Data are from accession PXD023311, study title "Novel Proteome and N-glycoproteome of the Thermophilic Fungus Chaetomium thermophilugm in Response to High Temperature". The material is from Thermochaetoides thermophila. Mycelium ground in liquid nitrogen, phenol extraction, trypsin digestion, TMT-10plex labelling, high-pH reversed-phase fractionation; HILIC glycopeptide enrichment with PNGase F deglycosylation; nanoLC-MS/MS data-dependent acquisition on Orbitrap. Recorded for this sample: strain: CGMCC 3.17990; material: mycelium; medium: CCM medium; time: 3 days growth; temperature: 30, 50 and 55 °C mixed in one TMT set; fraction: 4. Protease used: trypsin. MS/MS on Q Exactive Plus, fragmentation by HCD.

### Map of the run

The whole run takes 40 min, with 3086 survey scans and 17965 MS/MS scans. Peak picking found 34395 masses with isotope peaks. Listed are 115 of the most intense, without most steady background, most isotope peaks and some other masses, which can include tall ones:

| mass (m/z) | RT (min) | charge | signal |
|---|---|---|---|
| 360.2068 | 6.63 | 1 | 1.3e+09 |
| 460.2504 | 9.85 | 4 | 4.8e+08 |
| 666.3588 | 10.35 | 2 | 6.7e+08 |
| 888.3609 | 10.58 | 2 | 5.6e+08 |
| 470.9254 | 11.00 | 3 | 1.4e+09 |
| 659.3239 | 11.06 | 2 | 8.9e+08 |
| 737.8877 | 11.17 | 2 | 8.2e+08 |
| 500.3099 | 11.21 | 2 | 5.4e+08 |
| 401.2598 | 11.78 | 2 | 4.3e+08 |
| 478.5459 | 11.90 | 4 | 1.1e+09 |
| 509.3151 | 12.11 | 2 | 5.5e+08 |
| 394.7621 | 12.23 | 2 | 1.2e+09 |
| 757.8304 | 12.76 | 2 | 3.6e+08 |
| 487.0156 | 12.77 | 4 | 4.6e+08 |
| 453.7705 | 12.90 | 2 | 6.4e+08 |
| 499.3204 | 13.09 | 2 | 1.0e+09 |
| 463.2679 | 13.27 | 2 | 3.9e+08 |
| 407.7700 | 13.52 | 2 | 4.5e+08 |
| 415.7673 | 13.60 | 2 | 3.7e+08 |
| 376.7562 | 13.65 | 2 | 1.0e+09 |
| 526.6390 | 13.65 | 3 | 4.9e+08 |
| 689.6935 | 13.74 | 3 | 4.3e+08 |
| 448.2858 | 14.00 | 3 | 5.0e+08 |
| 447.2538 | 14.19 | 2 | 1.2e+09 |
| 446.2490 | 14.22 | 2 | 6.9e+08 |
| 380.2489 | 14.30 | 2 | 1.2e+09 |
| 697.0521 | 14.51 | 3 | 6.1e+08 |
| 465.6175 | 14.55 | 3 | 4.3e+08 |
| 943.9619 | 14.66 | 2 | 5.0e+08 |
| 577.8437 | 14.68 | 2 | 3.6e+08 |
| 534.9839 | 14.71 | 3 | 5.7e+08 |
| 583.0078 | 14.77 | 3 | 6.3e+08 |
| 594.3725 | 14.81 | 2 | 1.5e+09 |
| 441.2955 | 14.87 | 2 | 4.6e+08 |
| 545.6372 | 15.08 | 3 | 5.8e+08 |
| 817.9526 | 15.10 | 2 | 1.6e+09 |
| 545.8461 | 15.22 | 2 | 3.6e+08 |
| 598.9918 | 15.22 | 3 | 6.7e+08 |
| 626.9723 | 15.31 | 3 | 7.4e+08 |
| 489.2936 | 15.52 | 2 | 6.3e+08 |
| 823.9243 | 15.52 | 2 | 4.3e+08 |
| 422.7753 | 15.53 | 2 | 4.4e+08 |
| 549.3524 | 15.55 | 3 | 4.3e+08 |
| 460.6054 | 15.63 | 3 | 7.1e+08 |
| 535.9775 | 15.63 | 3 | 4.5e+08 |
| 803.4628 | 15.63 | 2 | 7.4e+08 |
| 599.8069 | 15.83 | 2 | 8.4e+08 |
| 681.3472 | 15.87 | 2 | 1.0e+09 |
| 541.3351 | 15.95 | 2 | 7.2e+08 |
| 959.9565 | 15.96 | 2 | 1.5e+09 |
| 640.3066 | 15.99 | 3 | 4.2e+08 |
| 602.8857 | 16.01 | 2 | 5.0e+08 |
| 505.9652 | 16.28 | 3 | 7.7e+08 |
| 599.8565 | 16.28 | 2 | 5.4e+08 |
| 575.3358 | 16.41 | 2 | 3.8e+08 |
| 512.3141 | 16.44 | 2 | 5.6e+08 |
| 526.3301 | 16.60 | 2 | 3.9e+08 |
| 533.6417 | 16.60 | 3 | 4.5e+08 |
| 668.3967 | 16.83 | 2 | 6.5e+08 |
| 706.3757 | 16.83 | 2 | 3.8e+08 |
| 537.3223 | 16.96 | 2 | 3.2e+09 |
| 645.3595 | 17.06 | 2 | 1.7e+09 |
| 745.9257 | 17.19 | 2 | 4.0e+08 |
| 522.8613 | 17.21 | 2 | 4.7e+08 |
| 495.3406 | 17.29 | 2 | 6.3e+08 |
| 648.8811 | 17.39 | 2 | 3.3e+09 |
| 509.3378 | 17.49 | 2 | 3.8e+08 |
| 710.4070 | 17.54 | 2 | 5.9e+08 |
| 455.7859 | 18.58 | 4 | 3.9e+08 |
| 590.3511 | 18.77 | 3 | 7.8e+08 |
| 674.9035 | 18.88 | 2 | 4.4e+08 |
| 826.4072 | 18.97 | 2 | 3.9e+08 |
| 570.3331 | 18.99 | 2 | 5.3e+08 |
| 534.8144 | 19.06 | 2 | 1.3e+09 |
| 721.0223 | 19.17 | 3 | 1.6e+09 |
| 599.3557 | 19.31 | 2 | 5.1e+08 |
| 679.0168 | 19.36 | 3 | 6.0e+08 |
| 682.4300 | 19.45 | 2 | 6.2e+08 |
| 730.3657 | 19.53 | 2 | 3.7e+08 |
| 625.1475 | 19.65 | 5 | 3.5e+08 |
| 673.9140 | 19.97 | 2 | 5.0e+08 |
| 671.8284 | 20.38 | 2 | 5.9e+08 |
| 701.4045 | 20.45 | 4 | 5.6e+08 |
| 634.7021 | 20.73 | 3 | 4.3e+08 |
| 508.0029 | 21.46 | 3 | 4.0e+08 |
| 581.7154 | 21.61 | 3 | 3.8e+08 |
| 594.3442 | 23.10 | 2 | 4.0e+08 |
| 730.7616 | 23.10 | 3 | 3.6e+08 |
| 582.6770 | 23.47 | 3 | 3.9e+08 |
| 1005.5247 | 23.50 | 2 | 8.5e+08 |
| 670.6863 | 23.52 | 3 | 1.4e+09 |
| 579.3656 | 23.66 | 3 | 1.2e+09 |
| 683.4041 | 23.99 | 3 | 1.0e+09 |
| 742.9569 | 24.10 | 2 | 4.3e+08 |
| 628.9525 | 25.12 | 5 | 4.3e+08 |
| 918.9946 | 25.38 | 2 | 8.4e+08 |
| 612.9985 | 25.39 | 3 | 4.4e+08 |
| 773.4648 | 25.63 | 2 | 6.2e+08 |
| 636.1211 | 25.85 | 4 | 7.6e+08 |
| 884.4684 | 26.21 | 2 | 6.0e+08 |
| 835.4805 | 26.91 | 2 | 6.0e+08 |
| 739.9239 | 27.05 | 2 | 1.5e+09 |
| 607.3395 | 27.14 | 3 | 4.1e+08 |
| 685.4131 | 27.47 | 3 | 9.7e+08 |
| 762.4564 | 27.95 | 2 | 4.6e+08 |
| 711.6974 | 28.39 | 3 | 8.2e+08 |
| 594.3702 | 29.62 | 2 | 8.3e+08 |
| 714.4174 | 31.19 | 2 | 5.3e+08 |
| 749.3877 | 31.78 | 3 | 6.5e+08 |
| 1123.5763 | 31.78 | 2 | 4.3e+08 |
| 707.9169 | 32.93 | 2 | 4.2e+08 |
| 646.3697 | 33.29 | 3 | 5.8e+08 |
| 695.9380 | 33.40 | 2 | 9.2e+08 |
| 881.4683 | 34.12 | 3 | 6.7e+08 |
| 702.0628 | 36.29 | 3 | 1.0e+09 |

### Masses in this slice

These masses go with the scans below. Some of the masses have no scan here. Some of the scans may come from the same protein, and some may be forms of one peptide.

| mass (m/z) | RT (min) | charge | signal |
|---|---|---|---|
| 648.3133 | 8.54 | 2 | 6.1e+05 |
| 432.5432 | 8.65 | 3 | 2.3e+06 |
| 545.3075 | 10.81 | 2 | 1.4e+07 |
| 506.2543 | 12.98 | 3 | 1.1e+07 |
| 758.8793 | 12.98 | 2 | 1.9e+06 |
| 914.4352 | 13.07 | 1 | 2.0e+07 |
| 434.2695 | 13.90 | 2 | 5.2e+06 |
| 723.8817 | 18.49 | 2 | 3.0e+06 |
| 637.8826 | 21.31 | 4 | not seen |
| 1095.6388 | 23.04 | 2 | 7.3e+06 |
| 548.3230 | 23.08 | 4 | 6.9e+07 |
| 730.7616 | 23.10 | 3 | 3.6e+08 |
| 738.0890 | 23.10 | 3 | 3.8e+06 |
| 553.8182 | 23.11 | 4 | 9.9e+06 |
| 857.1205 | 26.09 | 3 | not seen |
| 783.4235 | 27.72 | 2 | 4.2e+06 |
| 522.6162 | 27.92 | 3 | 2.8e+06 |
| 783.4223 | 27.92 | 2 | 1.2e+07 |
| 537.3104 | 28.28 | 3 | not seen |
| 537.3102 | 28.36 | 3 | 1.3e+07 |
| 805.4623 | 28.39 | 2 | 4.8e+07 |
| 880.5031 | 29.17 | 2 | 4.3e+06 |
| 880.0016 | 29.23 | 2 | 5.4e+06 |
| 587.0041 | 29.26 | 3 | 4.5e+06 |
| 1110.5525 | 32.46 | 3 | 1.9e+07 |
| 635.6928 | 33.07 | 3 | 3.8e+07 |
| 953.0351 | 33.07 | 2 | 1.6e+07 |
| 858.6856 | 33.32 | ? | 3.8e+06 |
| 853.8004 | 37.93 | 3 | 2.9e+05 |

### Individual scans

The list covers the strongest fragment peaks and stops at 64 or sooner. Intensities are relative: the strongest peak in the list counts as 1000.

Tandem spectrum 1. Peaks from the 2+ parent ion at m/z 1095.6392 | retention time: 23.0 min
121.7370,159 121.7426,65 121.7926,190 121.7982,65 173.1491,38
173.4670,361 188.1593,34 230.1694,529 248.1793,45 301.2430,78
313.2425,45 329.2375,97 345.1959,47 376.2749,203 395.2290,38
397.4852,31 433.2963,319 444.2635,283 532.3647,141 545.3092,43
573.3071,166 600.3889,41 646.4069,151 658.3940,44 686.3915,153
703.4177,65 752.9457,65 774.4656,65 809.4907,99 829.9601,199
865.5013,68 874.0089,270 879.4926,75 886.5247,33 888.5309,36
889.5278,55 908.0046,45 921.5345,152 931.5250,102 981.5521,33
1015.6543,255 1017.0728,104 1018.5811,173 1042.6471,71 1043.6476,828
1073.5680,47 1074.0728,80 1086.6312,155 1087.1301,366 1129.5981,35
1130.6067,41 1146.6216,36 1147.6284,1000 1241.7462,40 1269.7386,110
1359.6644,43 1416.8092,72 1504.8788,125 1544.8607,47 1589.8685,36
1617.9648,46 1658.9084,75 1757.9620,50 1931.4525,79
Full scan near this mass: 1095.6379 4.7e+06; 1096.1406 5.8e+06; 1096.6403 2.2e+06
Peptide call: (+229.16)-VDELK(+229.16)PEFQNVGK(+229.16)
Confidence: 99%
Source protein: Putative guanine nucleotide-binding protein (CTHT_0047160, G0S9U0, Chaetomium thermophilum)
Marked peaks: 1147.6284 = y8, 1043.6476 = b5, 230.1694 = cleaved tag, 1087.1301 = precursor-NH3++, 433.2963 = y2, 444.2635 = b2, 874.0089 = y11++, 1015.6543 = a5, 376.2749 = y1, 829.9601 = b10++, 573.3071 = b3, 1086.6312 = precursor-H2O++, 686.3915 = b4, 921.5345 = y6, 646.4069 = y4, 532.3647 = y3, 1504.8788 = y9, 1269.7386 = b7, 931.5250 = y12++, 809.4907 = y10++, 329.2375 = b1, 301.2430 = a1, 1658.9084 = b10, 879.4926 = b11++, 1416.8092 = b8, 865.5013 = y11-NH3++, 752.9457 = y9++, 774.4656 = y5, 1544.8607 = b9, 1617.9648 = y10, 908.0046 = b12++, 658.3940 = a4, 545.3092 = a3, 1130.6067 = y8-NH3, 600.3889 = int(ELK(+229.16)), 1241.7462 = a7

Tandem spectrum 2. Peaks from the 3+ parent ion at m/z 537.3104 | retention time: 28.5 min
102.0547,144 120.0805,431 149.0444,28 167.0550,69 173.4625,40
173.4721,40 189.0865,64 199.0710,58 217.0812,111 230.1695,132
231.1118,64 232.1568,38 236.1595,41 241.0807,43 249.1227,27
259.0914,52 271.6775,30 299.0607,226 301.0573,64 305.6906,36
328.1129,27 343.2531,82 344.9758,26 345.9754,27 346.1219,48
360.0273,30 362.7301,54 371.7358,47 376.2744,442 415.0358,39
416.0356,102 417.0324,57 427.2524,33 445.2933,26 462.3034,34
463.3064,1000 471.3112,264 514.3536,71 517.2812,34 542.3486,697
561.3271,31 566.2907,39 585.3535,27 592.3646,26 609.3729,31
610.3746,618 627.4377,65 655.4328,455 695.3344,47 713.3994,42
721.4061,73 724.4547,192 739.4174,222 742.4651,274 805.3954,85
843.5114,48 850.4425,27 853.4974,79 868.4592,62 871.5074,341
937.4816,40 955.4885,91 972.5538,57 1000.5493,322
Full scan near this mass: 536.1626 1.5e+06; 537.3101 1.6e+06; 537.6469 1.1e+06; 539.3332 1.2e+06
Peptide call: (+229.16)-LQALSEEFSK(+229.16)
Confidence: 99%
Source protein: Prefoldin subunit 6 (CTHT_0018530, G0S2U6, Chaetomium thermophilum)
Marked peaks: 463.3064 = y2, 542.3486 = b3, 610.3746 = y3, 655.4328 = b4, 376.2744 = y1, 120.0805 = imm. F, 871.5074 = b6, 1000.5493 = b7, 742.4651 = b5, 471.3112 = b2, 739.4174 = y4, 724.4547 = b5-H2O, 102.0547 = imm. E, 230.1695 = cleaved tag, 217.0812 = int(SE), 955.4885 = y6, 343.2531 = b1, 853.4974 = b6-H2O, 721.4061 = y4-H2O, 514.3536 = a3, 627.4377 = a4, 189.0865 = int(SE-CO), 868.4592 = y5, 199.0710 = int(SE-H2O), 972.5538 = a7, 259.0914 = int(EE), 346.1219 = int(SEE), 843.5114 = a6, 241.0807 = int(EE-H2O), 937.4816 = y6-H2O, 232.1568 = y2++, 305.6906 = y3++, 328.1129 = int(SEE-H2O), 850.4425 = y5-H2O, 445.2933 = y2-H2O, 592.3646 = y3-H2O

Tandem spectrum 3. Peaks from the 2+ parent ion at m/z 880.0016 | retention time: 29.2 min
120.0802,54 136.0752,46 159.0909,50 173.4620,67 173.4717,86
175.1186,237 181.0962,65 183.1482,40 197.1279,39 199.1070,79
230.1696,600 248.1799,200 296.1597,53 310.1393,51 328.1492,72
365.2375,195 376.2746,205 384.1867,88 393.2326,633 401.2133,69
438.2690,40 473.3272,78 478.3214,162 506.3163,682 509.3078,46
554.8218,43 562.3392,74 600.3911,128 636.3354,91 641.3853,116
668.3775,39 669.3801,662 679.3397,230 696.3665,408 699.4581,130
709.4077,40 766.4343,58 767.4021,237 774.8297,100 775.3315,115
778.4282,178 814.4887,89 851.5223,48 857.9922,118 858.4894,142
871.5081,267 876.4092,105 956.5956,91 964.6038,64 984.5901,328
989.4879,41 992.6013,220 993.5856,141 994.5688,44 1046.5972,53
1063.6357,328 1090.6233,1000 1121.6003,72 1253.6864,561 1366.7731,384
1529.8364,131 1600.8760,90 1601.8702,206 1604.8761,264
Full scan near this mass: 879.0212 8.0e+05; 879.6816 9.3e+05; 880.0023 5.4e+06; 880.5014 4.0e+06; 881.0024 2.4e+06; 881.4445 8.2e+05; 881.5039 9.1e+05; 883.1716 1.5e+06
Peptide call: (+229.16)-YIYPLIAPPTPER
Confidence: 99%
Source protein: Peroxisomal membrane protein PEX14 (CTHT_0043690, G0S8W7, Chaetomium thermophilum)
Marked peaks: 1090.6233 = y10, 506.3163 = b2, 669.3801 = b3, 393.2326 = b1, 230.1696 = cleaved tag, 1253.6864 = y11, 696.3665 = y6, 1366.7731 = y12, 1063.6357 = b7, 175.1186 = y1, 767.4021 = y7, 679.3397 = y6-NH3, 992.6013 = b6, 365.2375 = a1, 478.3214 = a2, 641.3853 = a3, 384.1867 = y3-NH3, 199.1070 = int(PT), 328.1492 = int(TPE), 401.2133 = y3, 181.0962 = int(PT-H2O), 964.6038 = a6, 766.4343 = b4, 296.1597 = int(PPT), 310.1393 = int(TPE-H2O), 136.0752 = imm. Y

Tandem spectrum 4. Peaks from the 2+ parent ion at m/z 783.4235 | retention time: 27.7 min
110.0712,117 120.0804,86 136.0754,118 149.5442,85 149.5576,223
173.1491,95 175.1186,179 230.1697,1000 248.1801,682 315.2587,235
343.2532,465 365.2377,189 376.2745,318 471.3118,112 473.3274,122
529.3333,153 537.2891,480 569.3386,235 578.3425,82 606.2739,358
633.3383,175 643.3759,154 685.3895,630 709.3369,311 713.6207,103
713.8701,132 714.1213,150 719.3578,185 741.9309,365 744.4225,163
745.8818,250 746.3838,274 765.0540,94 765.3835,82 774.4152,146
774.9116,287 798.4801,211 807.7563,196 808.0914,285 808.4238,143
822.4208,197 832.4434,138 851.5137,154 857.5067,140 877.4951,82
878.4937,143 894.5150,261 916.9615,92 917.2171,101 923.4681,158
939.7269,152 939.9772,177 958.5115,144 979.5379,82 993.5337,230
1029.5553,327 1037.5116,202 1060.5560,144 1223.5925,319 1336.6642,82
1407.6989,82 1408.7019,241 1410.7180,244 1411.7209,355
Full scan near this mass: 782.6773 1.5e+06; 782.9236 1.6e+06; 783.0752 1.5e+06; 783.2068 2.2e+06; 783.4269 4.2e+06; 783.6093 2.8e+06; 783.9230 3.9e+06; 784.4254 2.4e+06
Peptide call: (+229.16)-LWNTLGDC(+57.02)K(+229.16) with an M+1 precursor
Confidence: 90%
Source protein: Putative guanine nucleotide-binding protein (CTHT_0047160, G0S9U0, Chaetomium thermophilum)
Marked peaks: 230.1697 = cleaved tag, 343.2532 = b1, 1029.5553 = b7, 376.2745 = y1, 774.9116 = precursor-NH3++ isotope, 315.2587 = a1, 744.4225 = b4, 643.3759 = b3, 529.3333 = b2, 774.4152 = precursor-NH3++, 857.5067 = b5

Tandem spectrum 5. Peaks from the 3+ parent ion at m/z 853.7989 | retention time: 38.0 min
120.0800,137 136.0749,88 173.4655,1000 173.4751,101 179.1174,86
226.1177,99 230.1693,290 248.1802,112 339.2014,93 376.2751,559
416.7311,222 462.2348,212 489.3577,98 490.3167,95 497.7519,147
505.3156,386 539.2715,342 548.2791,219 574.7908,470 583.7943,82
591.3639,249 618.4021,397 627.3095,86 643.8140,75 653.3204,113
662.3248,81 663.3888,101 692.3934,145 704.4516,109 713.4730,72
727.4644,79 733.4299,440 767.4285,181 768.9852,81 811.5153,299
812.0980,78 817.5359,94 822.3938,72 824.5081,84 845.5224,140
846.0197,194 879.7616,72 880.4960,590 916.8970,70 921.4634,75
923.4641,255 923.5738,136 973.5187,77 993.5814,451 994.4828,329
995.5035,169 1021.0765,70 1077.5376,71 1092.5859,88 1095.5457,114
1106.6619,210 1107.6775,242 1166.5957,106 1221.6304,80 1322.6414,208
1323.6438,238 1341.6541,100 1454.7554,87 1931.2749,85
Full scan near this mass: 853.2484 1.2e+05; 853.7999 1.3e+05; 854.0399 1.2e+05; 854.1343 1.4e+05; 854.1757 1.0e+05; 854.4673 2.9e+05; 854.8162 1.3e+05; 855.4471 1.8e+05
Peptide call: (+229.16)-YWLC(+57.02)AATASSIIIFDLEK(+229.16)
Confidence: 99%
Source protein: Putative guanine nucleotide-binding protein (CTHT_0047160, G0S9U0, Chaetomium thermophilum)
Marked peaks: 880.4960 = y5, 376.2751 = y1, 993.5814 = y6, 733.4299 = y4, 618.4021 = y3, 505.3156 = y2, 230.1693 = cleaved tag, 923.4641 = b5, 1323.6438 = b10-H2O isotope, 1106.6619 = y7, 1322.6414 = b10-H2O, 692.3934 = b3, 120.0800 = imm. F, 1095.5457 = b7, 1166.5957 = b8, 136.0749 = imm. Y, 1077.5376 = b7-H2O

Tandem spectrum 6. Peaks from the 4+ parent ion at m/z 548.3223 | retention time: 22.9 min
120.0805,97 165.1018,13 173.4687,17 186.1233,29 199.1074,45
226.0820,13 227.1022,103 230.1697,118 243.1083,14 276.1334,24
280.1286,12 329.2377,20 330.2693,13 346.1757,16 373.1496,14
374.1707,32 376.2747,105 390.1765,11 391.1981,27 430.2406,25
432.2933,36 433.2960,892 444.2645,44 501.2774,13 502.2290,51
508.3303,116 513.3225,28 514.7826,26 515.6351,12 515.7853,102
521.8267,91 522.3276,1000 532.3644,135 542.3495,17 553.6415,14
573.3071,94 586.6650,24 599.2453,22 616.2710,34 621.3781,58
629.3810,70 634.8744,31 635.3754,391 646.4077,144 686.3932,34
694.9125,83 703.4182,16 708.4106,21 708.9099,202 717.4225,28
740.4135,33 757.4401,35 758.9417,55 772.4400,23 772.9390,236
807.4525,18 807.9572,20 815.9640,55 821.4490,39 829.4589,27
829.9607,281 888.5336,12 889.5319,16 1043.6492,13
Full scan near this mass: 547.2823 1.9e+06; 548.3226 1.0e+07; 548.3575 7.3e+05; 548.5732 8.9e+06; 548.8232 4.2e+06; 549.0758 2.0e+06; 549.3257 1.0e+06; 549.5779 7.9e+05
The same neutral mass as scan 1, in a different charge state and at about the same time. Shared peaks include that scan's b3, b4, b5, b10++, y1, y2, y3 and y4.
Peptide call: (+229.16)-VDELK(+229.16)PEFQNVGK(+229.16)
Confidence: 99%
Source protein: Putative guanine nucleotide-binding protein (CTHT_0047160, G0S9U0, Chaetomium thermophilum)
Marked peaks: 522.3276 = b5++, 433.2960 = y2, 635.3754 = b7++, 829.9607 = b10++, 772.9390 = b9++, 708.9099 = b8++, 646.4077 = y4, 532.3644 = y3, 230.1697 = cleaved tag, 376.2747 = y1, 227.1022 = int(PE), 120.0805 = imm. F, 573.3071 = b3, 629.3810 = y4-NH3, 502.2290 = int(PEFQ), 199.1074 = int(PE-CO), 444.2645 = b2, 821.4490 = b10-NH3++, 757.4401 = y5-NH3, 616.2710 = int(PEFQN), 686.3932 = b4, 374.1707 = int(PEF), 513.3225 = b5-H2O++, 276.1334 = int(FQ), 329.2377 = b1, 243.1083 = int(QN), 1043.6492 = b5, 390.1765 = int(FQN)

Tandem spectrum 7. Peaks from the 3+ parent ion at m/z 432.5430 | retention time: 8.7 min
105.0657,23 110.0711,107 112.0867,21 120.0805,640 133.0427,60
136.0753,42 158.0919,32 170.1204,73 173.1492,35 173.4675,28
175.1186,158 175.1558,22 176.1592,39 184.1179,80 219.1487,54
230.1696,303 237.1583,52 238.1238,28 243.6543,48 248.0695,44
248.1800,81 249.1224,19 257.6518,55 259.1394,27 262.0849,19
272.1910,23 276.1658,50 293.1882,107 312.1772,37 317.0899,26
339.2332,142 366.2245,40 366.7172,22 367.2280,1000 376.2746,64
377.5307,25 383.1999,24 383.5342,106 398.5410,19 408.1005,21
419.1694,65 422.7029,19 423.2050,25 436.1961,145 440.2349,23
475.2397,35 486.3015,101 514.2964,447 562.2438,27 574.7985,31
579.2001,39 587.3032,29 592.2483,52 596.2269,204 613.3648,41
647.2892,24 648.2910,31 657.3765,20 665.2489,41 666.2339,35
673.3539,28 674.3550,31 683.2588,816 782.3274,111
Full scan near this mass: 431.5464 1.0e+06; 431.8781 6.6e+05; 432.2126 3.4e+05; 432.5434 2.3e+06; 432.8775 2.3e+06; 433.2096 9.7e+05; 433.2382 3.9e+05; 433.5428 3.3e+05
Peptide call: (+229.16)-HFVSC(+57.02)C(+57.02)TR
Confidence: 99%
Source protein: Trehalose-6-phosphate synthase-like protein (CTHT_0049680, G0SBC0, Chaetomium thermophilum)
Marked peaks: 367.2280 = b1, 683.2588 = y5, 120.0805 = imm. F, 514.2964 = b2, 230.1696 = cleaved tag, 596.2269 = y4, 175.1186 = y1, 436.1961 = y3, 339.2332 = a1, 782.3274 = y6, 110.0711 = imm. H, 486.3015 = a2, 184.1179 = b1++, 419.1694 = y3-NH3, 133.0427 = imm. C(cam), 257.6518 = b2++, 276.1658 = y2, 248.0695 = int(SC(+57.02)), 665.2489 = y5-H2O, 613.3648 = b3, 579.2001 = y4-NH3, 666.2339 = y5-NH3, 158.0919 = y1-NH3, 259.1394 = y2-NH3, 112.0867 = imm. R-NH3, 408.1005 = int(SC(+57.02)C(+57.02)), 262.0849 = int(C(+57.02)T)

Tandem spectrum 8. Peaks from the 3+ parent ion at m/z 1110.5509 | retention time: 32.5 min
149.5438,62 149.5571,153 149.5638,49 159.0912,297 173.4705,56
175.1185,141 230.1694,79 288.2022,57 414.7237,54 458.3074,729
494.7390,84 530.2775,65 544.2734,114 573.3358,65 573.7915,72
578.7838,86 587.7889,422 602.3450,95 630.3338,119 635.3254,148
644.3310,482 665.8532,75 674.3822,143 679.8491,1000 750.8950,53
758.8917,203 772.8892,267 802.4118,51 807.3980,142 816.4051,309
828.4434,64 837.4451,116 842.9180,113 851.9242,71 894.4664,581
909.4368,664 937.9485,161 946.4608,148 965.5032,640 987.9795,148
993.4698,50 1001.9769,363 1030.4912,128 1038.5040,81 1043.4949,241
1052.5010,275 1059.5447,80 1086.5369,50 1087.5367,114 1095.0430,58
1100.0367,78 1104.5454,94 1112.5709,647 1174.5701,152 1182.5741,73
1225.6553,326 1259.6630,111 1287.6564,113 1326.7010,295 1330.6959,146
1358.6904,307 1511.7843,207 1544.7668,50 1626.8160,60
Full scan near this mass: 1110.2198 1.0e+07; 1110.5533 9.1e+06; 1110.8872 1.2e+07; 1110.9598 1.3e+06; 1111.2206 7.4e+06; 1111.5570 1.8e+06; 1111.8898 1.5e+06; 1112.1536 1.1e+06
Peptide call: (+229.16)-SREPEC(+57.02)VSLAWSADGQTLFAGYTDGIIR with an M+1 precursor
Confidence: 99%
Source protein: Putative guanine nucleotide-binding protein (CTHT_0047160, G0S9U0, Chaetomium thermophilum)
Marked peaks: 679.8491 = b10++, 458.3074 = y4, 909.4368 = b14++, 1112.5709 = y10, 965.5032 = y9, 894.4664 = y8, 644.3310 = b9++, 587.7889 = b8++, 1001.9769 = b16++, 1225.6553 = y11, 816.4051 = b12++, 1358.6904 = b10, 159.0912 = imm. W, 1326.7010 = y12, 1052.5010 = b17++, 772.8892 = b11++, 1043.4949 = b17-H2O++, 1511.7843 = y14, 937.9485 = b15++, 1174.5701 = b8, 635.3254 = b9-H2O++, 1330.6959 = a10, 674.3822 = y6, 807.3980 = b12-H2O++, 175.1185 = y1, 837.4451 = y7, 1087.5367 = b7, 544.2734 = b7++, 1287.6564 = b9, 842.9180 = b13-H2O++, 1259.6630 = a9, 602.3450 = b3, 1104.5454 = precursor-NH3+++, 578.7838 = b8-H2O++, 494.7390 = b6++, 1059.5447 = a7, 230.1694 = cleaved tag, 1100.0367 = b18-H2O++, 1182.5741 = b19++, 851.9242 = b13++, 573.3358 = y5, 828.4434 = b5, 1626.8160 = y15, 288.2022 = y2, 414.7237 = b5++, 1544.7668 = b11, 993.4698 = b16-NH3++

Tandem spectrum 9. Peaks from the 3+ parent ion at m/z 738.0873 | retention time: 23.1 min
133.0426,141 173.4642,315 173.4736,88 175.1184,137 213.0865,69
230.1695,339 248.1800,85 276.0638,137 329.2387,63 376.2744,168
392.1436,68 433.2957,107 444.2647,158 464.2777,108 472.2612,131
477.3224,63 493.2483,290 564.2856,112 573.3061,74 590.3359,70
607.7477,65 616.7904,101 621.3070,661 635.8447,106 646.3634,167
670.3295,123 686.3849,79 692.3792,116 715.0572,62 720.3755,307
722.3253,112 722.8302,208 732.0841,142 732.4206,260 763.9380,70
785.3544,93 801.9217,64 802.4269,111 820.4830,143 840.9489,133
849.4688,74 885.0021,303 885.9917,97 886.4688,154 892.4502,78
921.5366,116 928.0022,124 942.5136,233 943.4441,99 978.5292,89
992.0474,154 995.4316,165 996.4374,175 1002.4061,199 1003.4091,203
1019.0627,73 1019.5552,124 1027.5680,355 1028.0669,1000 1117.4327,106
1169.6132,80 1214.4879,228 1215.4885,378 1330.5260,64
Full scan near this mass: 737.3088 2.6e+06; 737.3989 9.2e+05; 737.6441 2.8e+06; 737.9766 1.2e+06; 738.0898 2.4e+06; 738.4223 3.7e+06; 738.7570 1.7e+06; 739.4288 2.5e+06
Relative to scan 1, the neutral mass is about 21.98 Da heavier. The peaks in common include that scan's b1, b2, b3, b4, y1, y2 and y6. Moved by the same mass, divided by the ion's charge: that scan's b10++ to 840.9489, y8 to 1169.6132, y9++ to 763.9380, y10++ to 820.4830, y11++ to 885.0021.
Peptide call: (+229.16)-VDELK(+229.16)PEFQNVGK(+229.16), carrying a sodium ion in place of a proton (+21.982 Da) at an undetermined site
Confidence: 90%
Source protein: Putative guanine nucleotide-binding protein (CTHT_0047160, G0S9U0, Chaetomium thermophilum)
Marked peaks: 230.1695 = cleaved tag, 885.0021 = y11++, 732.4206 = precursor-NH3+++, 942.5136 = y12++, 376.2744 = y1, 646.3634 = b7++, 444.2647 = b2, 820.4830 = y10++, 732.0841 = precursor-H2O+++, 840.9489 = b10++, 921.5366 = y6, 433.2957 = y2, 1169.6132 = y8, 686.3849 = b4, 573.3061 = b3, 590.3359 = y11+++, 763.9380 = y9++, 329.2387 = b1

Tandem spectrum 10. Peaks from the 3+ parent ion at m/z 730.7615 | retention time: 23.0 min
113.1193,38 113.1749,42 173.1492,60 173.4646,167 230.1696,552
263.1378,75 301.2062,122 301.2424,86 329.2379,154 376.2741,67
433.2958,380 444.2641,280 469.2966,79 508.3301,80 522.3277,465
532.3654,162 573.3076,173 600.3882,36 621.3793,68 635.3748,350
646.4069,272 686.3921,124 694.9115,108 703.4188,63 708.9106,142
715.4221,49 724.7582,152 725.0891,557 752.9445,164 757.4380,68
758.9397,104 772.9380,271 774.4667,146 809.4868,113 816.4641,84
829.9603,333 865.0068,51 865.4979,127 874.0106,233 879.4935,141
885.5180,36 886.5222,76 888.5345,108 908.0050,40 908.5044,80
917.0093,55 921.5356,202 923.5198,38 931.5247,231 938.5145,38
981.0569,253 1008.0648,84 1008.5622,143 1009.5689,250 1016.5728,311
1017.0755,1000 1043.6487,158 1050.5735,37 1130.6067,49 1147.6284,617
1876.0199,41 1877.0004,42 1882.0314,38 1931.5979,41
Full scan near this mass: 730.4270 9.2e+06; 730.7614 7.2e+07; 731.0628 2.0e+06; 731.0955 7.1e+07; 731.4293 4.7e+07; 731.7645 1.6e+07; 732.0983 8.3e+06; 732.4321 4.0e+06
The same neutral mass as scan 1, at another charge and at about the same time. Recurring here: that scan's y4, y5, y6, y8, y9++, y10++, y11++ and y12++.
Peptide call: (+229.16)-VDELK(+229.16)PEFQNVGK(+229.16)
Confidence: 99%
Source protein: Putative guanine nucleotide-binding protein (CTHT_0047160, G0S9U0, Chaetomium thermophilum)
Marked peaks: 1147.6284 = y8, 725.0891 = precursor-NH3+++, 230.1696 = cleaved tag, 522.3277 = b5++, 433.2958 = y2, 635.3748 = b7++, 829.9603 = b10++, 444.2641 = b2, 646.4069 = y4, 772.9380 = b9++, 874.0106 = y11++, 931.5247 = y12++, 921.5356 = y6, 573.3076 = b3, 752.9445 = y9++, 532.3654 = y3, 1043.6487 = b5, 329.2379 = b1, 724.7582 = precursor-H2O+++, 774.4667 = y5, 708.9106 = b8++, 879.4935 = b11++, 865.4979 = y11-NH3++, 686.3921 = b4, 809.4868 = y10++, 301.2424 = a1, 908.5044 = b12++ isotope, 757.4380 = y5-NH3, 376.2741 = y1, 865.0068 = y11-H2O++, 1130.6067 = y8-NH3, 715.4221 = int(DELK(+229.16)), 908.0050 = b12++, 1050.5735 = y7, 600.3882 = int(ELK(+229.16))

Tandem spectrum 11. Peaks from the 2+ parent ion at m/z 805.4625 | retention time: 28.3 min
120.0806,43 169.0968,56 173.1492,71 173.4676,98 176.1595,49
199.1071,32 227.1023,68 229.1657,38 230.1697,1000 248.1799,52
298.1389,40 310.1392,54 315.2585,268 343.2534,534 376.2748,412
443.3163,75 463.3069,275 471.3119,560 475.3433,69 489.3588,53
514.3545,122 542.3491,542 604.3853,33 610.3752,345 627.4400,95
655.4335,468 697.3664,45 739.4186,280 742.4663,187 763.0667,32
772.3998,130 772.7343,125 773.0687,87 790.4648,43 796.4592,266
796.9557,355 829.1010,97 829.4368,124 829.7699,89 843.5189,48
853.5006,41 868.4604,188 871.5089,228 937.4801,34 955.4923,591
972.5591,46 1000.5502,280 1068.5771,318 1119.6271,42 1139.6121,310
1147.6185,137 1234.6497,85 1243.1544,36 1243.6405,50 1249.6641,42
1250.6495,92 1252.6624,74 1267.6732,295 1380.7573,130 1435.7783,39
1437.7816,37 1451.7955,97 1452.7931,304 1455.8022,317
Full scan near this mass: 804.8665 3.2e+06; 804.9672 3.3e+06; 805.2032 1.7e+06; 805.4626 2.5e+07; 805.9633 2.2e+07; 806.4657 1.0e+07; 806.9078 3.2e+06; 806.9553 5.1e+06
The same neutral mass as scan 2, in a different charge state and at about the same time. Recurring here: that scan's b6, b7, y1, y2, y3, y4, y5 and y6.
Peptide call: (+229.16)-LQALSEEFSK(+229.16)
Confidence: 99%
Source protein: Prefoldin subunit 6 (CTHT_0018530, G0S2U6, Chaetomium thermophilum)
Marked peaks: 230.1697 = cleaved tag, 955.4923 = y6, 471.3119 = b2, 542.3491 = b3, 343.2534 = b1, 655.4335 = b4, 376.2748 = y1, 796.9557 = precursor-NH3++, 610.3752 = y3, 1068.5771 = y7, 1139.6121 = y8, 1267.6732 = y9, 1000.5502 = b7, 739.4186 = y4, 463.3069 = y2, 315.2585 = a1, 796.4592 = precursor-H2O++, 871.5089 = b6, 868.4604 = y5, 742.4663 = b5, 1147.6185 = b8, 514.3545 = a3, 627.4400 = a4, 1250.6495 = y9-NH3, 1234.6497 = b9, 443.3163 = a2, 972.5591 = a7, 120.0806 = imm. F, 1249.6641 = y9-H2O, 1119.6271 = a8, 853.5006 = b6-H2O, 937.4801 = y6-H2O

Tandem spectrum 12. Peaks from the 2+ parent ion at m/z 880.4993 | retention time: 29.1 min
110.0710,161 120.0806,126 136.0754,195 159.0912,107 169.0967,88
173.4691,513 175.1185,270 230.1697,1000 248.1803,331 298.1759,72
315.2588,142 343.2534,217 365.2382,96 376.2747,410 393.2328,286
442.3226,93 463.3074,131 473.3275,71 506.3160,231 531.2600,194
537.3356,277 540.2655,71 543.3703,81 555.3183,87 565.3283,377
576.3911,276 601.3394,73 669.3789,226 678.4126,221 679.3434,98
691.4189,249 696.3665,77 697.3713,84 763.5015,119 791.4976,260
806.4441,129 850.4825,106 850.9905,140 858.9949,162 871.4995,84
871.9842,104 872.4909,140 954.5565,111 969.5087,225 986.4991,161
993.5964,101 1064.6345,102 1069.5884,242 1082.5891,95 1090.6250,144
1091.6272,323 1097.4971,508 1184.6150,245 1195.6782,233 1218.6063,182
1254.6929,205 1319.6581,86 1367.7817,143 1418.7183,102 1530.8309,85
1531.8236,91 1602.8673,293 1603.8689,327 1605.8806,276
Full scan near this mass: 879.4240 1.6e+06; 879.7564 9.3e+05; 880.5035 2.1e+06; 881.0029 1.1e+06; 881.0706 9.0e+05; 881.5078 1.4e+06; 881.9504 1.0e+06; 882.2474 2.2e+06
Peptide call: (+229.16)-YIYPLIAPPTPER with an M+1 precursor
Confidence: 60%
Source protein: Peroxisomal membrane protein PEX14 (CTHT_0043690, G0S8W7, Chaetomium thermophilum), if the peptide is right
Marked peaks: 230.1697 = cleaved tag, 1091.6272 = y10 isotope, 393.2328 = b1, 175.1185 = y1, 506.3160 = b2, 669.3789 = b3, 136.0754 = imm. Y, 1090.6250 = y10, 679.3434 = y6-NH3, 365.2382 = a1, 697.3713 = y6 isotope, 696.3665 = y6

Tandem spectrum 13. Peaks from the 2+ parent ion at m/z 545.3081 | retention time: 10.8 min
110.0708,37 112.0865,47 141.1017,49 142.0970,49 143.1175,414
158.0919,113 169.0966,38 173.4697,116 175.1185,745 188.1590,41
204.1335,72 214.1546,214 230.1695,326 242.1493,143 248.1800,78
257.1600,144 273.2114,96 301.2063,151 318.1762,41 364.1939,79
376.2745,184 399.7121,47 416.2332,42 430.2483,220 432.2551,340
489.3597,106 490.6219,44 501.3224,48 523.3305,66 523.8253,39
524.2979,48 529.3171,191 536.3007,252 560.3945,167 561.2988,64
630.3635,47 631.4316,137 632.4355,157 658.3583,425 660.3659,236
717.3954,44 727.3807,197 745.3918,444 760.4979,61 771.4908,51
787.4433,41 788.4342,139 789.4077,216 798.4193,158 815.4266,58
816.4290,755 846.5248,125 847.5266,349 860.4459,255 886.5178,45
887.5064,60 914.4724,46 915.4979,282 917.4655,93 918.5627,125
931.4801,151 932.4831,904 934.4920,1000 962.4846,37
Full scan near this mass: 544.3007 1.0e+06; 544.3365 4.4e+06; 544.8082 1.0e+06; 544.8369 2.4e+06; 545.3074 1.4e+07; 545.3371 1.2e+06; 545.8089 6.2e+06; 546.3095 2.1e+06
Peptide call: (+229.16)-AEVESAVR
Confidence: 99%
Source protein: Uncharacterized protein (CTHT_0023960, G0S537, Chaetomium thermophilum)
Marked peaks: 816.4290 = b6, 175.1185 = y1, 745.3918 = b5, 658.3583 = b4, 432.2551 = y4, 230.1695 = cleaved tag, 915.4979 = b7, 536.3007 = precursor-H2O++, 660.3659 = y6, 430.2483 = b2, 789.4077 = y7, 727.3807 = b5-H2O, 529.3171 = b3, 798.4193 = b6-H2O, 301.2063 = b1, 257.1600 = y2-NH3, 788.4342 = a6, 158.0919 = y1-NH3, 273.2114 = a1, 561.2988 = y5, 887.5064 = a7, 501.3224 = a3, 630.3635 = a4, 112.0865 = imm. R-NH3, 717.3954 = a5

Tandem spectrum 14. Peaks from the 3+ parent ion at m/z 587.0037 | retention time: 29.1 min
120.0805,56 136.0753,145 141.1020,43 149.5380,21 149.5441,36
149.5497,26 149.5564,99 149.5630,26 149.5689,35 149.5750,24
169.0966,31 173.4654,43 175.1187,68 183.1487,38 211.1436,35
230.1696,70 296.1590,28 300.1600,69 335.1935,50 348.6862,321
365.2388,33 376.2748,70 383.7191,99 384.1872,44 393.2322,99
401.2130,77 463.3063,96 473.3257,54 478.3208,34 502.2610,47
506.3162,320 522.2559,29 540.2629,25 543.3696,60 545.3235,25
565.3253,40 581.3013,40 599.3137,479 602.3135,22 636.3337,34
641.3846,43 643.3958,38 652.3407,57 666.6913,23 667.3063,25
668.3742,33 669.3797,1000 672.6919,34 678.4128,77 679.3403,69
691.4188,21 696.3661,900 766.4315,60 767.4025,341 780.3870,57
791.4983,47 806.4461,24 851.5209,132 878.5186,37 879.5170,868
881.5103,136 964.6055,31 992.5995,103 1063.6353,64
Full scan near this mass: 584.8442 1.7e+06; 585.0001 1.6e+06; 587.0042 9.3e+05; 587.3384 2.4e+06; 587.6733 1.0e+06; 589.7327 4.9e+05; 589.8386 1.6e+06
The same neutral mass as scan 3, at another charge and at about the same time. Shared peaks include scan 3's b3, b4, b6, b7, y1, y3, y6 and y7.
Peptide call: (+229.16)-YIYPLIAPPTPER
Confidence: 99%
Source protein: Peroxisomal membrane protein PEX14 (CTHT_0043690, G0S8W7, Chaetomium thermophilum)
Marked peaks: 669.3797 = b3, 696.3661 = y6, 879.5170 = b5, 599.3137 = y5, 767.4025 = y7, 348.6862 = y6++, 506.3162 = b2, 136.0753 = imm. Y, 851.5209 = a5, 992.5995 = b6, 393.2322 = b1, 401.2130 = y3, 230.1696 = cleaved tag, 679.3403 = y6-NH3, 300.1600 = y5++, 175.1187 = y1, 1063.6353 = b7, 766.4315 = b4, 502.2610 = y4, 384.1872 = y3-NH3, 141.1020 = int(AP-CO), 641.3846 = a3, 581.3013 = y5-H2O, 183.1487 = int(PL-CO), 211.1436 = int(PL), 478.3208 = a2, 365.2388 = a1, 964.6055 = a6, 169.0966 = int(AP), 522.2559 = int(PPTPE), 296.1590 = int(PPT)

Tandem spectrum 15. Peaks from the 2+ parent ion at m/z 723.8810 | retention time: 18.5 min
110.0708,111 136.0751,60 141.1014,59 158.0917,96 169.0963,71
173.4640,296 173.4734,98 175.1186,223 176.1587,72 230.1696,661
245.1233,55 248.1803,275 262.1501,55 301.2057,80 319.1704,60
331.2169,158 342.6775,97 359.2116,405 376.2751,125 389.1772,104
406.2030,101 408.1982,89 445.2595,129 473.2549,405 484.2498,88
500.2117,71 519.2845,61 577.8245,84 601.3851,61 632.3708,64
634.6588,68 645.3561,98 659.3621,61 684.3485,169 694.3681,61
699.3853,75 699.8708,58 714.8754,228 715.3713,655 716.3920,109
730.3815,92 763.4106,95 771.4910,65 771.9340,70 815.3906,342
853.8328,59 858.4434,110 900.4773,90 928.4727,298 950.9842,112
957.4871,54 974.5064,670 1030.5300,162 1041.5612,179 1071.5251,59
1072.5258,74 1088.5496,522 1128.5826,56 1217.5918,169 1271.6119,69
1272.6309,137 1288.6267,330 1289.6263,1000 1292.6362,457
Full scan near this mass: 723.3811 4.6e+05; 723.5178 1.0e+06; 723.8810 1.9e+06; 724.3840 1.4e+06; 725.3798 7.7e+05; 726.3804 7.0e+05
Peptide call: (+229.16)-ENPNMLLSGSR
Confidence: 99%
Source protein: Putative guanine nucleotide-binding protein (CTHT_0047160, G0S9U0, Chaetomium thermophilum)
Marked peaks: 974.5064 = y9, 230.1696 = cleaved tag, 715.3713 = precursor-NH3++, 1088.5496 = y10, 359.2116 = b1, 473.2549 = b2, 815.3906 = b5, 928.4727 = b6, 714.8754 = precursor-H2O++, 175.1186 = y1, 1041.5612 = b7, 684.3485 = b4, 331.2169 = a1, 1272.6309 = b10, 445.2595 = a2, 389.1772 = y4-NH3, 406.2030 = y4, 158.0917 = y1-NH3, 763.4106 = y7, 900.4773 = a6, 1072.5258 = y10-NH3 isotope, 632.3708 = y6, 519.2845 = y5, 319.1704 = y3, 1071.5251 = y10-NH3, 1128.5826 = b8, 262.1501 = y2, 245.1233 = y2-NH3, 957.4871 = y9-NH3

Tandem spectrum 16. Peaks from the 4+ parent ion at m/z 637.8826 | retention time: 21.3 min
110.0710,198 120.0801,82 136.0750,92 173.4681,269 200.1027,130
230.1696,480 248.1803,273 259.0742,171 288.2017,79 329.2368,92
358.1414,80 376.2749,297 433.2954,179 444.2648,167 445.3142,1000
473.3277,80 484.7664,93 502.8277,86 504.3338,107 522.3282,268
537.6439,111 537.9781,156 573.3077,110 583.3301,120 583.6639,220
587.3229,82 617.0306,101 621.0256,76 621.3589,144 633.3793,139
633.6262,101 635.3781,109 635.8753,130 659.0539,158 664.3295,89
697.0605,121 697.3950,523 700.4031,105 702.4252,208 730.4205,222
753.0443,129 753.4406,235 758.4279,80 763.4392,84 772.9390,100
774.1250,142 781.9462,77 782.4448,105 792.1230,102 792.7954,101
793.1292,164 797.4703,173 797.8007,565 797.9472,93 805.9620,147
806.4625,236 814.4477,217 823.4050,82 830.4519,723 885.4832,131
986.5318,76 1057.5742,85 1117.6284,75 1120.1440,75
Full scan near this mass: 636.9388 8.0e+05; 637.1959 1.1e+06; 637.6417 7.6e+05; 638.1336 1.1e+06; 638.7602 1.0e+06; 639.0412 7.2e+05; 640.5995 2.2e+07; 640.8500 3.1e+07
Compared with scan 1, this peptide measures about 358.24 Da heavier. Recurring here: that scan's b1, b2, b3 and y1.
Peptide call: (+229.16)-VDELK(+229.16)PEFQN(+0.98)VGK(+229.16)K(+229.16)
Confidence: 98%
Source protein: Putative guanine nucleotide-binding protein (CTHT_0047160, G0S9U0, Chaetomium thermophilum)
Marked peaks: 445.3142 = y4++, 830.4519 = b10++, 230.1696 = cleaved tag, 376.2749 = y1, 522.3282 = b5++, 753.4406 = y9++, 702.4252 = y12+++, 444.2648 = b2, 633.3793 = precursor-H2O++++, 635.8753 = b7++ isotope, 573.3077 = b3, 635.3781 = b7++, 700.4031 = b8-NH3++, 633.6262 = precursor-NH3++++, 772.9390 = b9++, 329.2368 = b1, 502.8277 = y5++, 120.0801 = imm. F

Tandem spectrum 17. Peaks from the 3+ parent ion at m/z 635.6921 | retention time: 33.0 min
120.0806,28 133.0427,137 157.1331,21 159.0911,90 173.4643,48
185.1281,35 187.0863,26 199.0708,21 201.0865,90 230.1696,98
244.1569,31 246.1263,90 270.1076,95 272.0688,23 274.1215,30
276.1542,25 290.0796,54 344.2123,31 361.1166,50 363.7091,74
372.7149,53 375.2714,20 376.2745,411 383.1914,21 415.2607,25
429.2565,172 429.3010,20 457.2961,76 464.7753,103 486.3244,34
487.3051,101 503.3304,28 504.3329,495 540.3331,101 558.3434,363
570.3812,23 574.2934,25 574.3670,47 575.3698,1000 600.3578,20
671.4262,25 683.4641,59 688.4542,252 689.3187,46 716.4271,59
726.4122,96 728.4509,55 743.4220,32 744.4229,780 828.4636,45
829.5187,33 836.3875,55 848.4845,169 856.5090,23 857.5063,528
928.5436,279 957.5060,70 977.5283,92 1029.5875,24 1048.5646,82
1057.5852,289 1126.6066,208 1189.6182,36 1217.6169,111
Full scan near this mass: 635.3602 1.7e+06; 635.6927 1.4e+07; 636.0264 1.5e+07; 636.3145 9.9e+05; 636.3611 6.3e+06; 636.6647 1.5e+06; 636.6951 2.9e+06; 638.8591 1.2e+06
Peptide call: (+229.16)-NITWIAEC(+57.02)IAQK(+229.16)
Confidence: 99%
Source protein: V-type proton ATPase subunit (CTHT_0006530, G0RYF7, Chaetomium thermophilum)
Marked peaks: 575.3698 = y3, 744.4229 = b4, 857.5063 = b5, 504.3329 = y2, 376.2745 = y1, 558.3434 = b3, 1057.5852 = b7, 928.5436 = b6, 688.4542 = y4, 848.4845 = y5, 133.0427 = imm. C(cam), 1217.6169 = b8, 487.3051 = y2-NH3, 540.3331 = b3-H2O, 230.1696 = cleaved tag, 726.4122 = b4-H2O, 977.5283 = y6, 201.0865 = int(AE), 246.1263 = int(C(+57.02)I-CO), 159.0911 = imm. W, 1048.5646 = y7, 457.2961 = b2, 716.4271 = a4, 290.0796 = int(EC(+57.02)), 361.1166 = int(AEC(+57.02)), 1189.6182 = a8, 185.1281 = int(IA), 486.3244 = y2-H2O, 344.2123 = b1, 244.1569 = y2-NH3++, 274.1215 = int(C(+57.02)I), 671.4262 = y4-NH3, 1029.5875 = a7, 272.0688 = int(EC(+57.02)-H2O), 157.1331 = int(IA-CO), 429.3010 = a2

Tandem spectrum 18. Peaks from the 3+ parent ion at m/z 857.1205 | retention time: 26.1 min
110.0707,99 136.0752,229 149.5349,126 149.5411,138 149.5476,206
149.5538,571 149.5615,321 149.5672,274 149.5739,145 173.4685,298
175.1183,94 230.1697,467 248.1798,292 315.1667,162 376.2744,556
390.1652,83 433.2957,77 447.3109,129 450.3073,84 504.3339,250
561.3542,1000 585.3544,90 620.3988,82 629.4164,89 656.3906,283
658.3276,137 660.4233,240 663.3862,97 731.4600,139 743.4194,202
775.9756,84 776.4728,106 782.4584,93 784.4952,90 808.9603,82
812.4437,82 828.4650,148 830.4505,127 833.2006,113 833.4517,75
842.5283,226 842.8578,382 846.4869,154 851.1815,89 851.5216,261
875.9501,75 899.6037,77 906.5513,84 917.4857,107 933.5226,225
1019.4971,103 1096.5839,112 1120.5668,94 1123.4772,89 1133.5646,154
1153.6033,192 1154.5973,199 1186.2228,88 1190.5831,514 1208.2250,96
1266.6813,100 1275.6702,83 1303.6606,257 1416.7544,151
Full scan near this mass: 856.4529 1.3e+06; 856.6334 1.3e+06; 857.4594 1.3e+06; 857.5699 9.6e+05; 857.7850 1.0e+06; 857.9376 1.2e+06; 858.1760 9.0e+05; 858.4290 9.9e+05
Peptide call: (+229.16)-LGNAASSSTDGILGYSDAVGGAK(+229.16)
Confidence: 99%
Source protein: 40S ribosomal protein s10-like protein (CTHT_0002550, G0RZD2, Chaetomium thermophilum)
Marked peaks: 561.3542 = y4, 376.2744 = y1, 1190.5831 = b11, 230.1697 = cleaved tag, 656.3906 = b5, 1303.6606 = b12, 504.3339 = y3, 660.4233 = y5, 136.0752 = imm. Y, 933.5226 = y8, 743.4194 = b6, 1154.5973 = y10 isotope, 1153.6033 = y10, 1133.5646 = b10, 846.4869 = y7, 1416.7544 = b13, 731.4600 = y6, 447.3109 = y2, 830.4505 = b7, 1096.5839 = y9, 917.4857 = b8, 1266.6813 = y11, 585.3544 = b4, 1275.6702 = a12, 812.4437 = b7-H2O

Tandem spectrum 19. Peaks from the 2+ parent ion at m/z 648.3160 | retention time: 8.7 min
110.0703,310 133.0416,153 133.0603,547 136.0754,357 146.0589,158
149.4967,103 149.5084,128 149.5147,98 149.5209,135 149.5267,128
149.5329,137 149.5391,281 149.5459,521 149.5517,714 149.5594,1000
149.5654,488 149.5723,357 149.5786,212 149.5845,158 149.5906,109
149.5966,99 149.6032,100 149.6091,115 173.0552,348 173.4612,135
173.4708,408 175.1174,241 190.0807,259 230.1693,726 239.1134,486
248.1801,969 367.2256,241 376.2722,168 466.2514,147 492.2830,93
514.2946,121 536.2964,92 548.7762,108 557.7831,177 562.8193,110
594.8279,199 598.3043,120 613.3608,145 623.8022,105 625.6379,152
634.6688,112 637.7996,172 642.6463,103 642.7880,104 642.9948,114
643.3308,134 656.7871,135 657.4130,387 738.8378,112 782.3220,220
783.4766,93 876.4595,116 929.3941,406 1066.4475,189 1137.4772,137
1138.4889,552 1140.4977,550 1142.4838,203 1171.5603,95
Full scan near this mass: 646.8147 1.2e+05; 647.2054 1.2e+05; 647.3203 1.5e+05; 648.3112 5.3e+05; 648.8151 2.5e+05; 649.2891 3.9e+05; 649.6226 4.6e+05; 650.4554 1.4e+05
The same neutral mass as scan 7, in a different charge state and at about the same time. Shared peaks include that scan's b1, b2, b3, y1 and y6.
Peptide call: (+229.16)-HFVSC(+57.02)C(+57.02)TR
Confidence: 90%
Source protein: Trehalose-6-phosphate synthase-like protein (CTHT_0049680, G0SBC0, Chaetomium thermophilum)
Marked peaks: 230.1693 = cleaved tag, 929.3941 = y7, 110.0703 = imm. H, 367.2256 = b1, 175.1174 = y1, 782.3220 = y6, 133.0416 = imm. C(cam), 613.3608 = b3, 514.2946 = b2

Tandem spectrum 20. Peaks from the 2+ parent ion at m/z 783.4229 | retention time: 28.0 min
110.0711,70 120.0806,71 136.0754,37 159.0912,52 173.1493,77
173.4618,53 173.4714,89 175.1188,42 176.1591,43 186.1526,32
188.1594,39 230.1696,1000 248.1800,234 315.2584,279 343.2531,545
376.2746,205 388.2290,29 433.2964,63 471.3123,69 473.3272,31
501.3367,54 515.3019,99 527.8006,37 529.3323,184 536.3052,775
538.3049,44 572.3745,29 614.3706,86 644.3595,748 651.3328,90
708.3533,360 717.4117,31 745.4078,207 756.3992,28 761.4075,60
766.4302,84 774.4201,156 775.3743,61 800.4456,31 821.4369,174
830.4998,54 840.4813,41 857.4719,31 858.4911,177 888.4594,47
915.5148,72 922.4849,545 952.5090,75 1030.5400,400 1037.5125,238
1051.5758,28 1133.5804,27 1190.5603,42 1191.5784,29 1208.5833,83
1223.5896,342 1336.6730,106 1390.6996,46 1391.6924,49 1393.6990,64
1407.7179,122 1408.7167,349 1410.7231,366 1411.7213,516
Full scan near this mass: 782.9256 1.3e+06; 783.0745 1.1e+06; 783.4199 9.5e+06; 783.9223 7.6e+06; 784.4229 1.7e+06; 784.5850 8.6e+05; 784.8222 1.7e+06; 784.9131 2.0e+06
Peptide call: (+229.16)-LWN(+0.98)TLGDC(+57.02)K(+229.16)
Confidence: 99%
Source protein: Putative guanine nucleotide-binding protein (CTHT_0047160, G0S9U0, Chaetomium thermophilum)
Marked peaks: 230.1696 = cleaved tag, 536.3052 = y2, 644.3595 = b3, 922.4849 = y6, 343.2531 = b1, 1030.5400 = b7, 708.3533 = y4, 1223.5896 = y8, 315.2584 = a1, 1037.5125 = y7, 745.4078 = b4, 376.2746 = y1, 529.3323 = b2, 858.4911 = b5, 821.4369 = y5, 774.4201 = precursor-H2O++, 651.3328 = y3, 915.5148 = b6, 830.4998 = a5, 501.3367 = a2, 159.0912 = imm. W, 1190.5603 = b8, 840.4813 = b5-H2O, 717.4117 = a4

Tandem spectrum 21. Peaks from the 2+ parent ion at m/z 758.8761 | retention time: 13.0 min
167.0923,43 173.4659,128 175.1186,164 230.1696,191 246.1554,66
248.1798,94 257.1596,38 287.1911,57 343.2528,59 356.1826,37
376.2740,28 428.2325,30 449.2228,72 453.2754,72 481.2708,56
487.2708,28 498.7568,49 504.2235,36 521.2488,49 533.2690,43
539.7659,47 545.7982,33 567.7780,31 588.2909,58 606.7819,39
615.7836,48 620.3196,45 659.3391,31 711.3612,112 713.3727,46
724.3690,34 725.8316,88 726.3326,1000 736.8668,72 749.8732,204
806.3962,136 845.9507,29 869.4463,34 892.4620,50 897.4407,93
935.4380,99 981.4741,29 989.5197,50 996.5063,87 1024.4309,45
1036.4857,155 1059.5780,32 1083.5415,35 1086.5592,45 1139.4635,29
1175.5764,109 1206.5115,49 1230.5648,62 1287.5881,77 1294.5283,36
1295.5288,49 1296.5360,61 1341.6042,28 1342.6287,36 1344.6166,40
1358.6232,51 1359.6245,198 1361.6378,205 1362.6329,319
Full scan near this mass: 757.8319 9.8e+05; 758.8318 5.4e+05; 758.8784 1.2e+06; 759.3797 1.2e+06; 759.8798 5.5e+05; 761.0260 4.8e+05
Peptide call: (+229.16)-GH(+57.02)TEWVSC(+57.02)VR
Confidence: 90%
Source protein: Putative guanine nucleotide-binding protein (CTHT_0047160, G0S9U0, Chaetomium thermophilum)
Marked peaks: 749.8732 = precursor-H2O++, 230.1696 = cleaved tag, 175.1186 = y1, 1036.4857 = y8, 806.3962 = y6, 711.3612 = b4, 935.4380 = y7, 897.4407 = b5, 996.5063 = b6, 449.2228 = b5++, 453.2754 = a2, 1230.5648 = y9, 287.1911 = b1, 481.2708 = b2, 521.2488 = y4, 498.7568 = b6++, 615.7836 = y9++, 620.3196 = y5, 533.2690 = b7-H2O++, 606.7819 = y9-H2O++, 257.1596 = y2-NH3, 504.2235 = y4-NH3, 1342.6287 = b9, 1083.5415 = b7, 869.4463 = a5

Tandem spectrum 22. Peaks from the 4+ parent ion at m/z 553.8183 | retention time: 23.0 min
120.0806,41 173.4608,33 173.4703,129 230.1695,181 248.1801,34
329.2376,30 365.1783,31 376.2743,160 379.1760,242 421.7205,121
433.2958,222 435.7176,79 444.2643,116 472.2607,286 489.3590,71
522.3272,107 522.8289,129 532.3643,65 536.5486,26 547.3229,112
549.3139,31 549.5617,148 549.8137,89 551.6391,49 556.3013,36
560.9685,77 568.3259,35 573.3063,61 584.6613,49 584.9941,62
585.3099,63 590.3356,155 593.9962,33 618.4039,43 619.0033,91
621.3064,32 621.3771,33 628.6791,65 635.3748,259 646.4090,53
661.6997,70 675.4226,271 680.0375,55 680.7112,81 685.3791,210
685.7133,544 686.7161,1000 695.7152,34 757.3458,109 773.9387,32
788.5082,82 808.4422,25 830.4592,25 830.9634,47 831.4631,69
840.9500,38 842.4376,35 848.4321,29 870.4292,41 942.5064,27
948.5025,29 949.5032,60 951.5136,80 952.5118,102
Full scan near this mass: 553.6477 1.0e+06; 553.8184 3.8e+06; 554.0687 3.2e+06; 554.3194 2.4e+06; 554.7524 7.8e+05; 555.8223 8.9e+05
Same neutral mass and time as scan 9, whose b2, b3, b10++, y2, y11+++ and y12++ are here too. So this is probably the same peptide, although on its own this scan gives no match.
Peptide call: none found

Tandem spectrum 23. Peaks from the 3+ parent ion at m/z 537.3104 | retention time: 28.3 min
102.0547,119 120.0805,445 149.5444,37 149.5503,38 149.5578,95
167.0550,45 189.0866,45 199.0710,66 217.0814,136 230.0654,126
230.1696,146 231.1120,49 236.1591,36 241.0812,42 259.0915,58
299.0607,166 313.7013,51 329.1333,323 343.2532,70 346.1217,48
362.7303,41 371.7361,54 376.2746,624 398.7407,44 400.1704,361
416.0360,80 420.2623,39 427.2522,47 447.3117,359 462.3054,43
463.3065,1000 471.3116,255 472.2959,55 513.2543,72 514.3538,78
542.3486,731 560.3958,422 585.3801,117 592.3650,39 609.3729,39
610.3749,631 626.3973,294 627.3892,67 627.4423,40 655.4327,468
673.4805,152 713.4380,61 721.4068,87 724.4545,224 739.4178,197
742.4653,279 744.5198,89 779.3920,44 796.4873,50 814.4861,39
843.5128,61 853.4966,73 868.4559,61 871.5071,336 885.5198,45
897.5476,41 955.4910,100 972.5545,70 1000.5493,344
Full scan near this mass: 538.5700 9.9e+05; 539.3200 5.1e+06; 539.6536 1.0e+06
The same precursor as scan 2 and at about the same time. The peaks in common include that scan's b6, b7, y1, y2, y3, y4, y5 and y6.
Peptide call: (+229.16)-LQALSEEFSK(+229.16)
Confidence: 99%
Source protein: Prefoldin subunit 6 (CTHT_0018530, G0S2U6, Chaetomium thermophilum)
Marked peaks: 463.3065 = y2, 542.3486 = b3, 610.3749 = y3, 376.2746 = y1, 655.4327 = b4, 120.0805 = imm. F, 1000.5493 = b7, 871.5071 = b6, 742.4653 = b5, 471.3116 = b2, 724.4545 = b5-H2O, 739.4178 = y4, 230.1696 = cleaved tag, 217.0814 = int(SE), 102.0547 = imm. E, 955.4910 = y6, 721.4068 = y4-H2O, 514.3538 = a3, 853.4966 = b6-H2O, 343.2532 = b1, 972.5545 = a7, 199.0710 = int(SE-H2O), 843.5128 = a6, 868.4559 = y5, 259.0915 = int(EE), 346.1217 = int(SEE), 189.0866 = int(SE-CO), 241.0812 = int(EE-H2O), 627.4423 = a4, 592.3650 = y3-H2O

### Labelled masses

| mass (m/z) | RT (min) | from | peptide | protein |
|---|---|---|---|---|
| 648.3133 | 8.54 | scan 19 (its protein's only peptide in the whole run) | (+229.16)-HFVSC(+57.02)C(+57.02)TR | Trehalose-6-phosphate synthase-like protein (G0SBC0) (rests on one peptide) |
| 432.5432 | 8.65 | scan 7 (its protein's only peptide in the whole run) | (+229.16)-HFVSC(+57.02)C(+57.02)TR | Trehalose-6-phosphate synthase-like protein (G0SBC0) (rests on one peptide) |
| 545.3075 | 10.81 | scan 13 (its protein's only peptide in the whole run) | (+229.16)-AEVESAVR | Uncharacterized protein (G0S537) (rests on one peptide) |
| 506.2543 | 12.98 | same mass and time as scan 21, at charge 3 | (+229.16)-GH(+57.02)TEWVSC(+57.02)VR | Putative guanine nucleotide-binding protein (G0S9U0) |
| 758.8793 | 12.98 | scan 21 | (+229.16)-GH(+57.02)TEWVSC(+57.02)VR | Putative guanine nucleotide-binding protein (G0S9U0) |
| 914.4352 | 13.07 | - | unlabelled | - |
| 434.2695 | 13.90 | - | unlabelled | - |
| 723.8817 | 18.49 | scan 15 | (+229.16)-ENPNMLLSGSR | Putative guanine nucleotide-binding protein (G0S9U0) |
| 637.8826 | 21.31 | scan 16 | (+229.16)-VDELK(+229.16)PEFQN(+0.98)VGK(+229.16)K(+229.16) | Putative guanine nucleotide-binding protein (G0S9U0) |
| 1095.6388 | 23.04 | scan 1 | (+229.16)-VDELK(+229.16)PEFQNVGK(+229.16) | Putative guanine nucleotide-binding protein (G0S9U0) |
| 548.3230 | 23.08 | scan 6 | (+229.16)-VDELK(+229.16)PEFQNVGK(+229.16) | Putative guanine nucleotide-binding protein (G0S9U0) |
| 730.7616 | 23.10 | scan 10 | (+229.16)-VDELK(+229.16)PEFQNVGK(+229.16) | Putative guanine nucleotide-binding protein (G0S9U0) |
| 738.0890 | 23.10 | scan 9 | (+229.16)-VDELK(+229.16)PEFQNVGK(+229.16) and a sodium ion in place of a proton (+21.982 Da), position not fixed by the fragments | Putative guanine nucleotide-binding protein (G0S9U0) |
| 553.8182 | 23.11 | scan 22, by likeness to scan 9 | (+229.16)-VDELK(+229.16)PEFQNVGK(+229.16) and a sodium ion in place of a proton (+21.982 Da), position not fixed by the fragments | Putative guanine nucleotide-binding protein (G0S9U0) |
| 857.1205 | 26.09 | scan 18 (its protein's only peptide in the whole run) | (+229.16)-LGNAASSSTDGILGYSDAVGGAK(+229.16) | 40S ribosomal protein s10-like protein (G0RZD2) (rests on one peptide) |
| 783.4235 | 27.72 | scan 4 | (+229.16)-LWNTLGDC(+57.02)K(+229.16) with an M+1 precursor | Putative guanine nucleotide-binding protein (G0S9U0) |
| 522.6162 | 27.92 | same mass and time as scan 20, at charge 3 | (+229.16)-LWN(+0.98)TLGDC(+57.02)K(+229.16) | Putative guanine nucleotide-binding protein (G0S9U0) |
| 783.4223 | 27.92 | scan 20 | (+229.16)-LWN(+0.98)TLGDC(+57.02)K(+229.16) | Putative guanine nucleotide-binding protein (G0S9U0) |
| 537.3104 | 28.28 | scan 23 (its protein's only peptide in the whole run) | (+229.16)-LQALSEEFSK(+229.16) | Prefoldin subunit 6 (G0S2U6) (rests on one peptide) |
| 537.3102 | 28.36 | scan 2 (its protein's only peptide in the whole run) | (+229.16)-LQALSEEFSK(+229.16) | Prefoldin subunit 6 (G0S2U6) (rests on one peptide) |
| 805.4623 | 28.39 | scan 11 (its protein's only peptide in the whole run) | (+229.16)-LQALSEEFSK(+229.16) | Prefoldin subunit 6 (G0S2U6) (rests on one peptide) |
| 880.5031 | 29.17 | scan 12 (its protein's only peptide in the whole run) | (+229.16)-YIYPLIAPPTPER with an M+1 precursor (uncertain) | Peroxisomal membrane protein PEX14 (G0S8W7), if the peptide is right (rests on one peptide) |
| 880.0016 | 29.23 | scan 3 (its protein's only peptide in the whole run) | (+229.16)-YIYPLIAPPTPER | Peroxisomal membrane protein PEX14 (G0S8W7) (rests on one peptide) |
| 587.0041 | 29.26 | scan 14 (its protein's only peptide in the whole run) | (+229.16)-YIYPLIAPPTPER | Peroxisomal membrane protein PEX14 (G0S8W7) (rests on one peptide) |
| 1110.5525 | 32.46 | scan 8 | (+229.16)-SREPEC(+57.02)VSLAWSADGQTLFAGYTDGIIR with an M+1 precursor | Putative guanine nucleotide-binding protein (G0S9U0) |
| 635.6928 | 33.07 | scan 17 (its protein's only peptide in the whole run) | (+229.16)-NITWIAEC(+57.02)IAQK(+229.16) | V-type proton ATPase subunit (G0RYF7) (rests on one peptide) |
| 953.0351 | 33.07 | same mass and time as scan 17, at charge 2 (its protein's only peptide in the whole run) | (+229.16)-NITWIAEC(+57.02)IAQK(+229.16) | V-type proton ATPase subunit (G0RYF7) (rests on one peptide) |
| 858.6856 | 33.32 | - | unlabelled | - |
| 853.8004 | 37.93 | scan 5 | (+229.16)-YWLC(+57.02)AATASSIIIFDLEK(+229.16) | Putative guanine nucleotide-binding protein (G0S9U0) |

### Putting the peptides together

- Scans 1, 4, 5, 6, 8, 9, 10, 15, 16, 20 and 21: 7 peptides of Putative guanine nucleotide-binding protein (CTHT_0047160, G0S9U0, Chaetomium thermophilum). These scans cover residues 26-36, 131-139, 146-155, 246-263 and 267-308 of its 316 residues.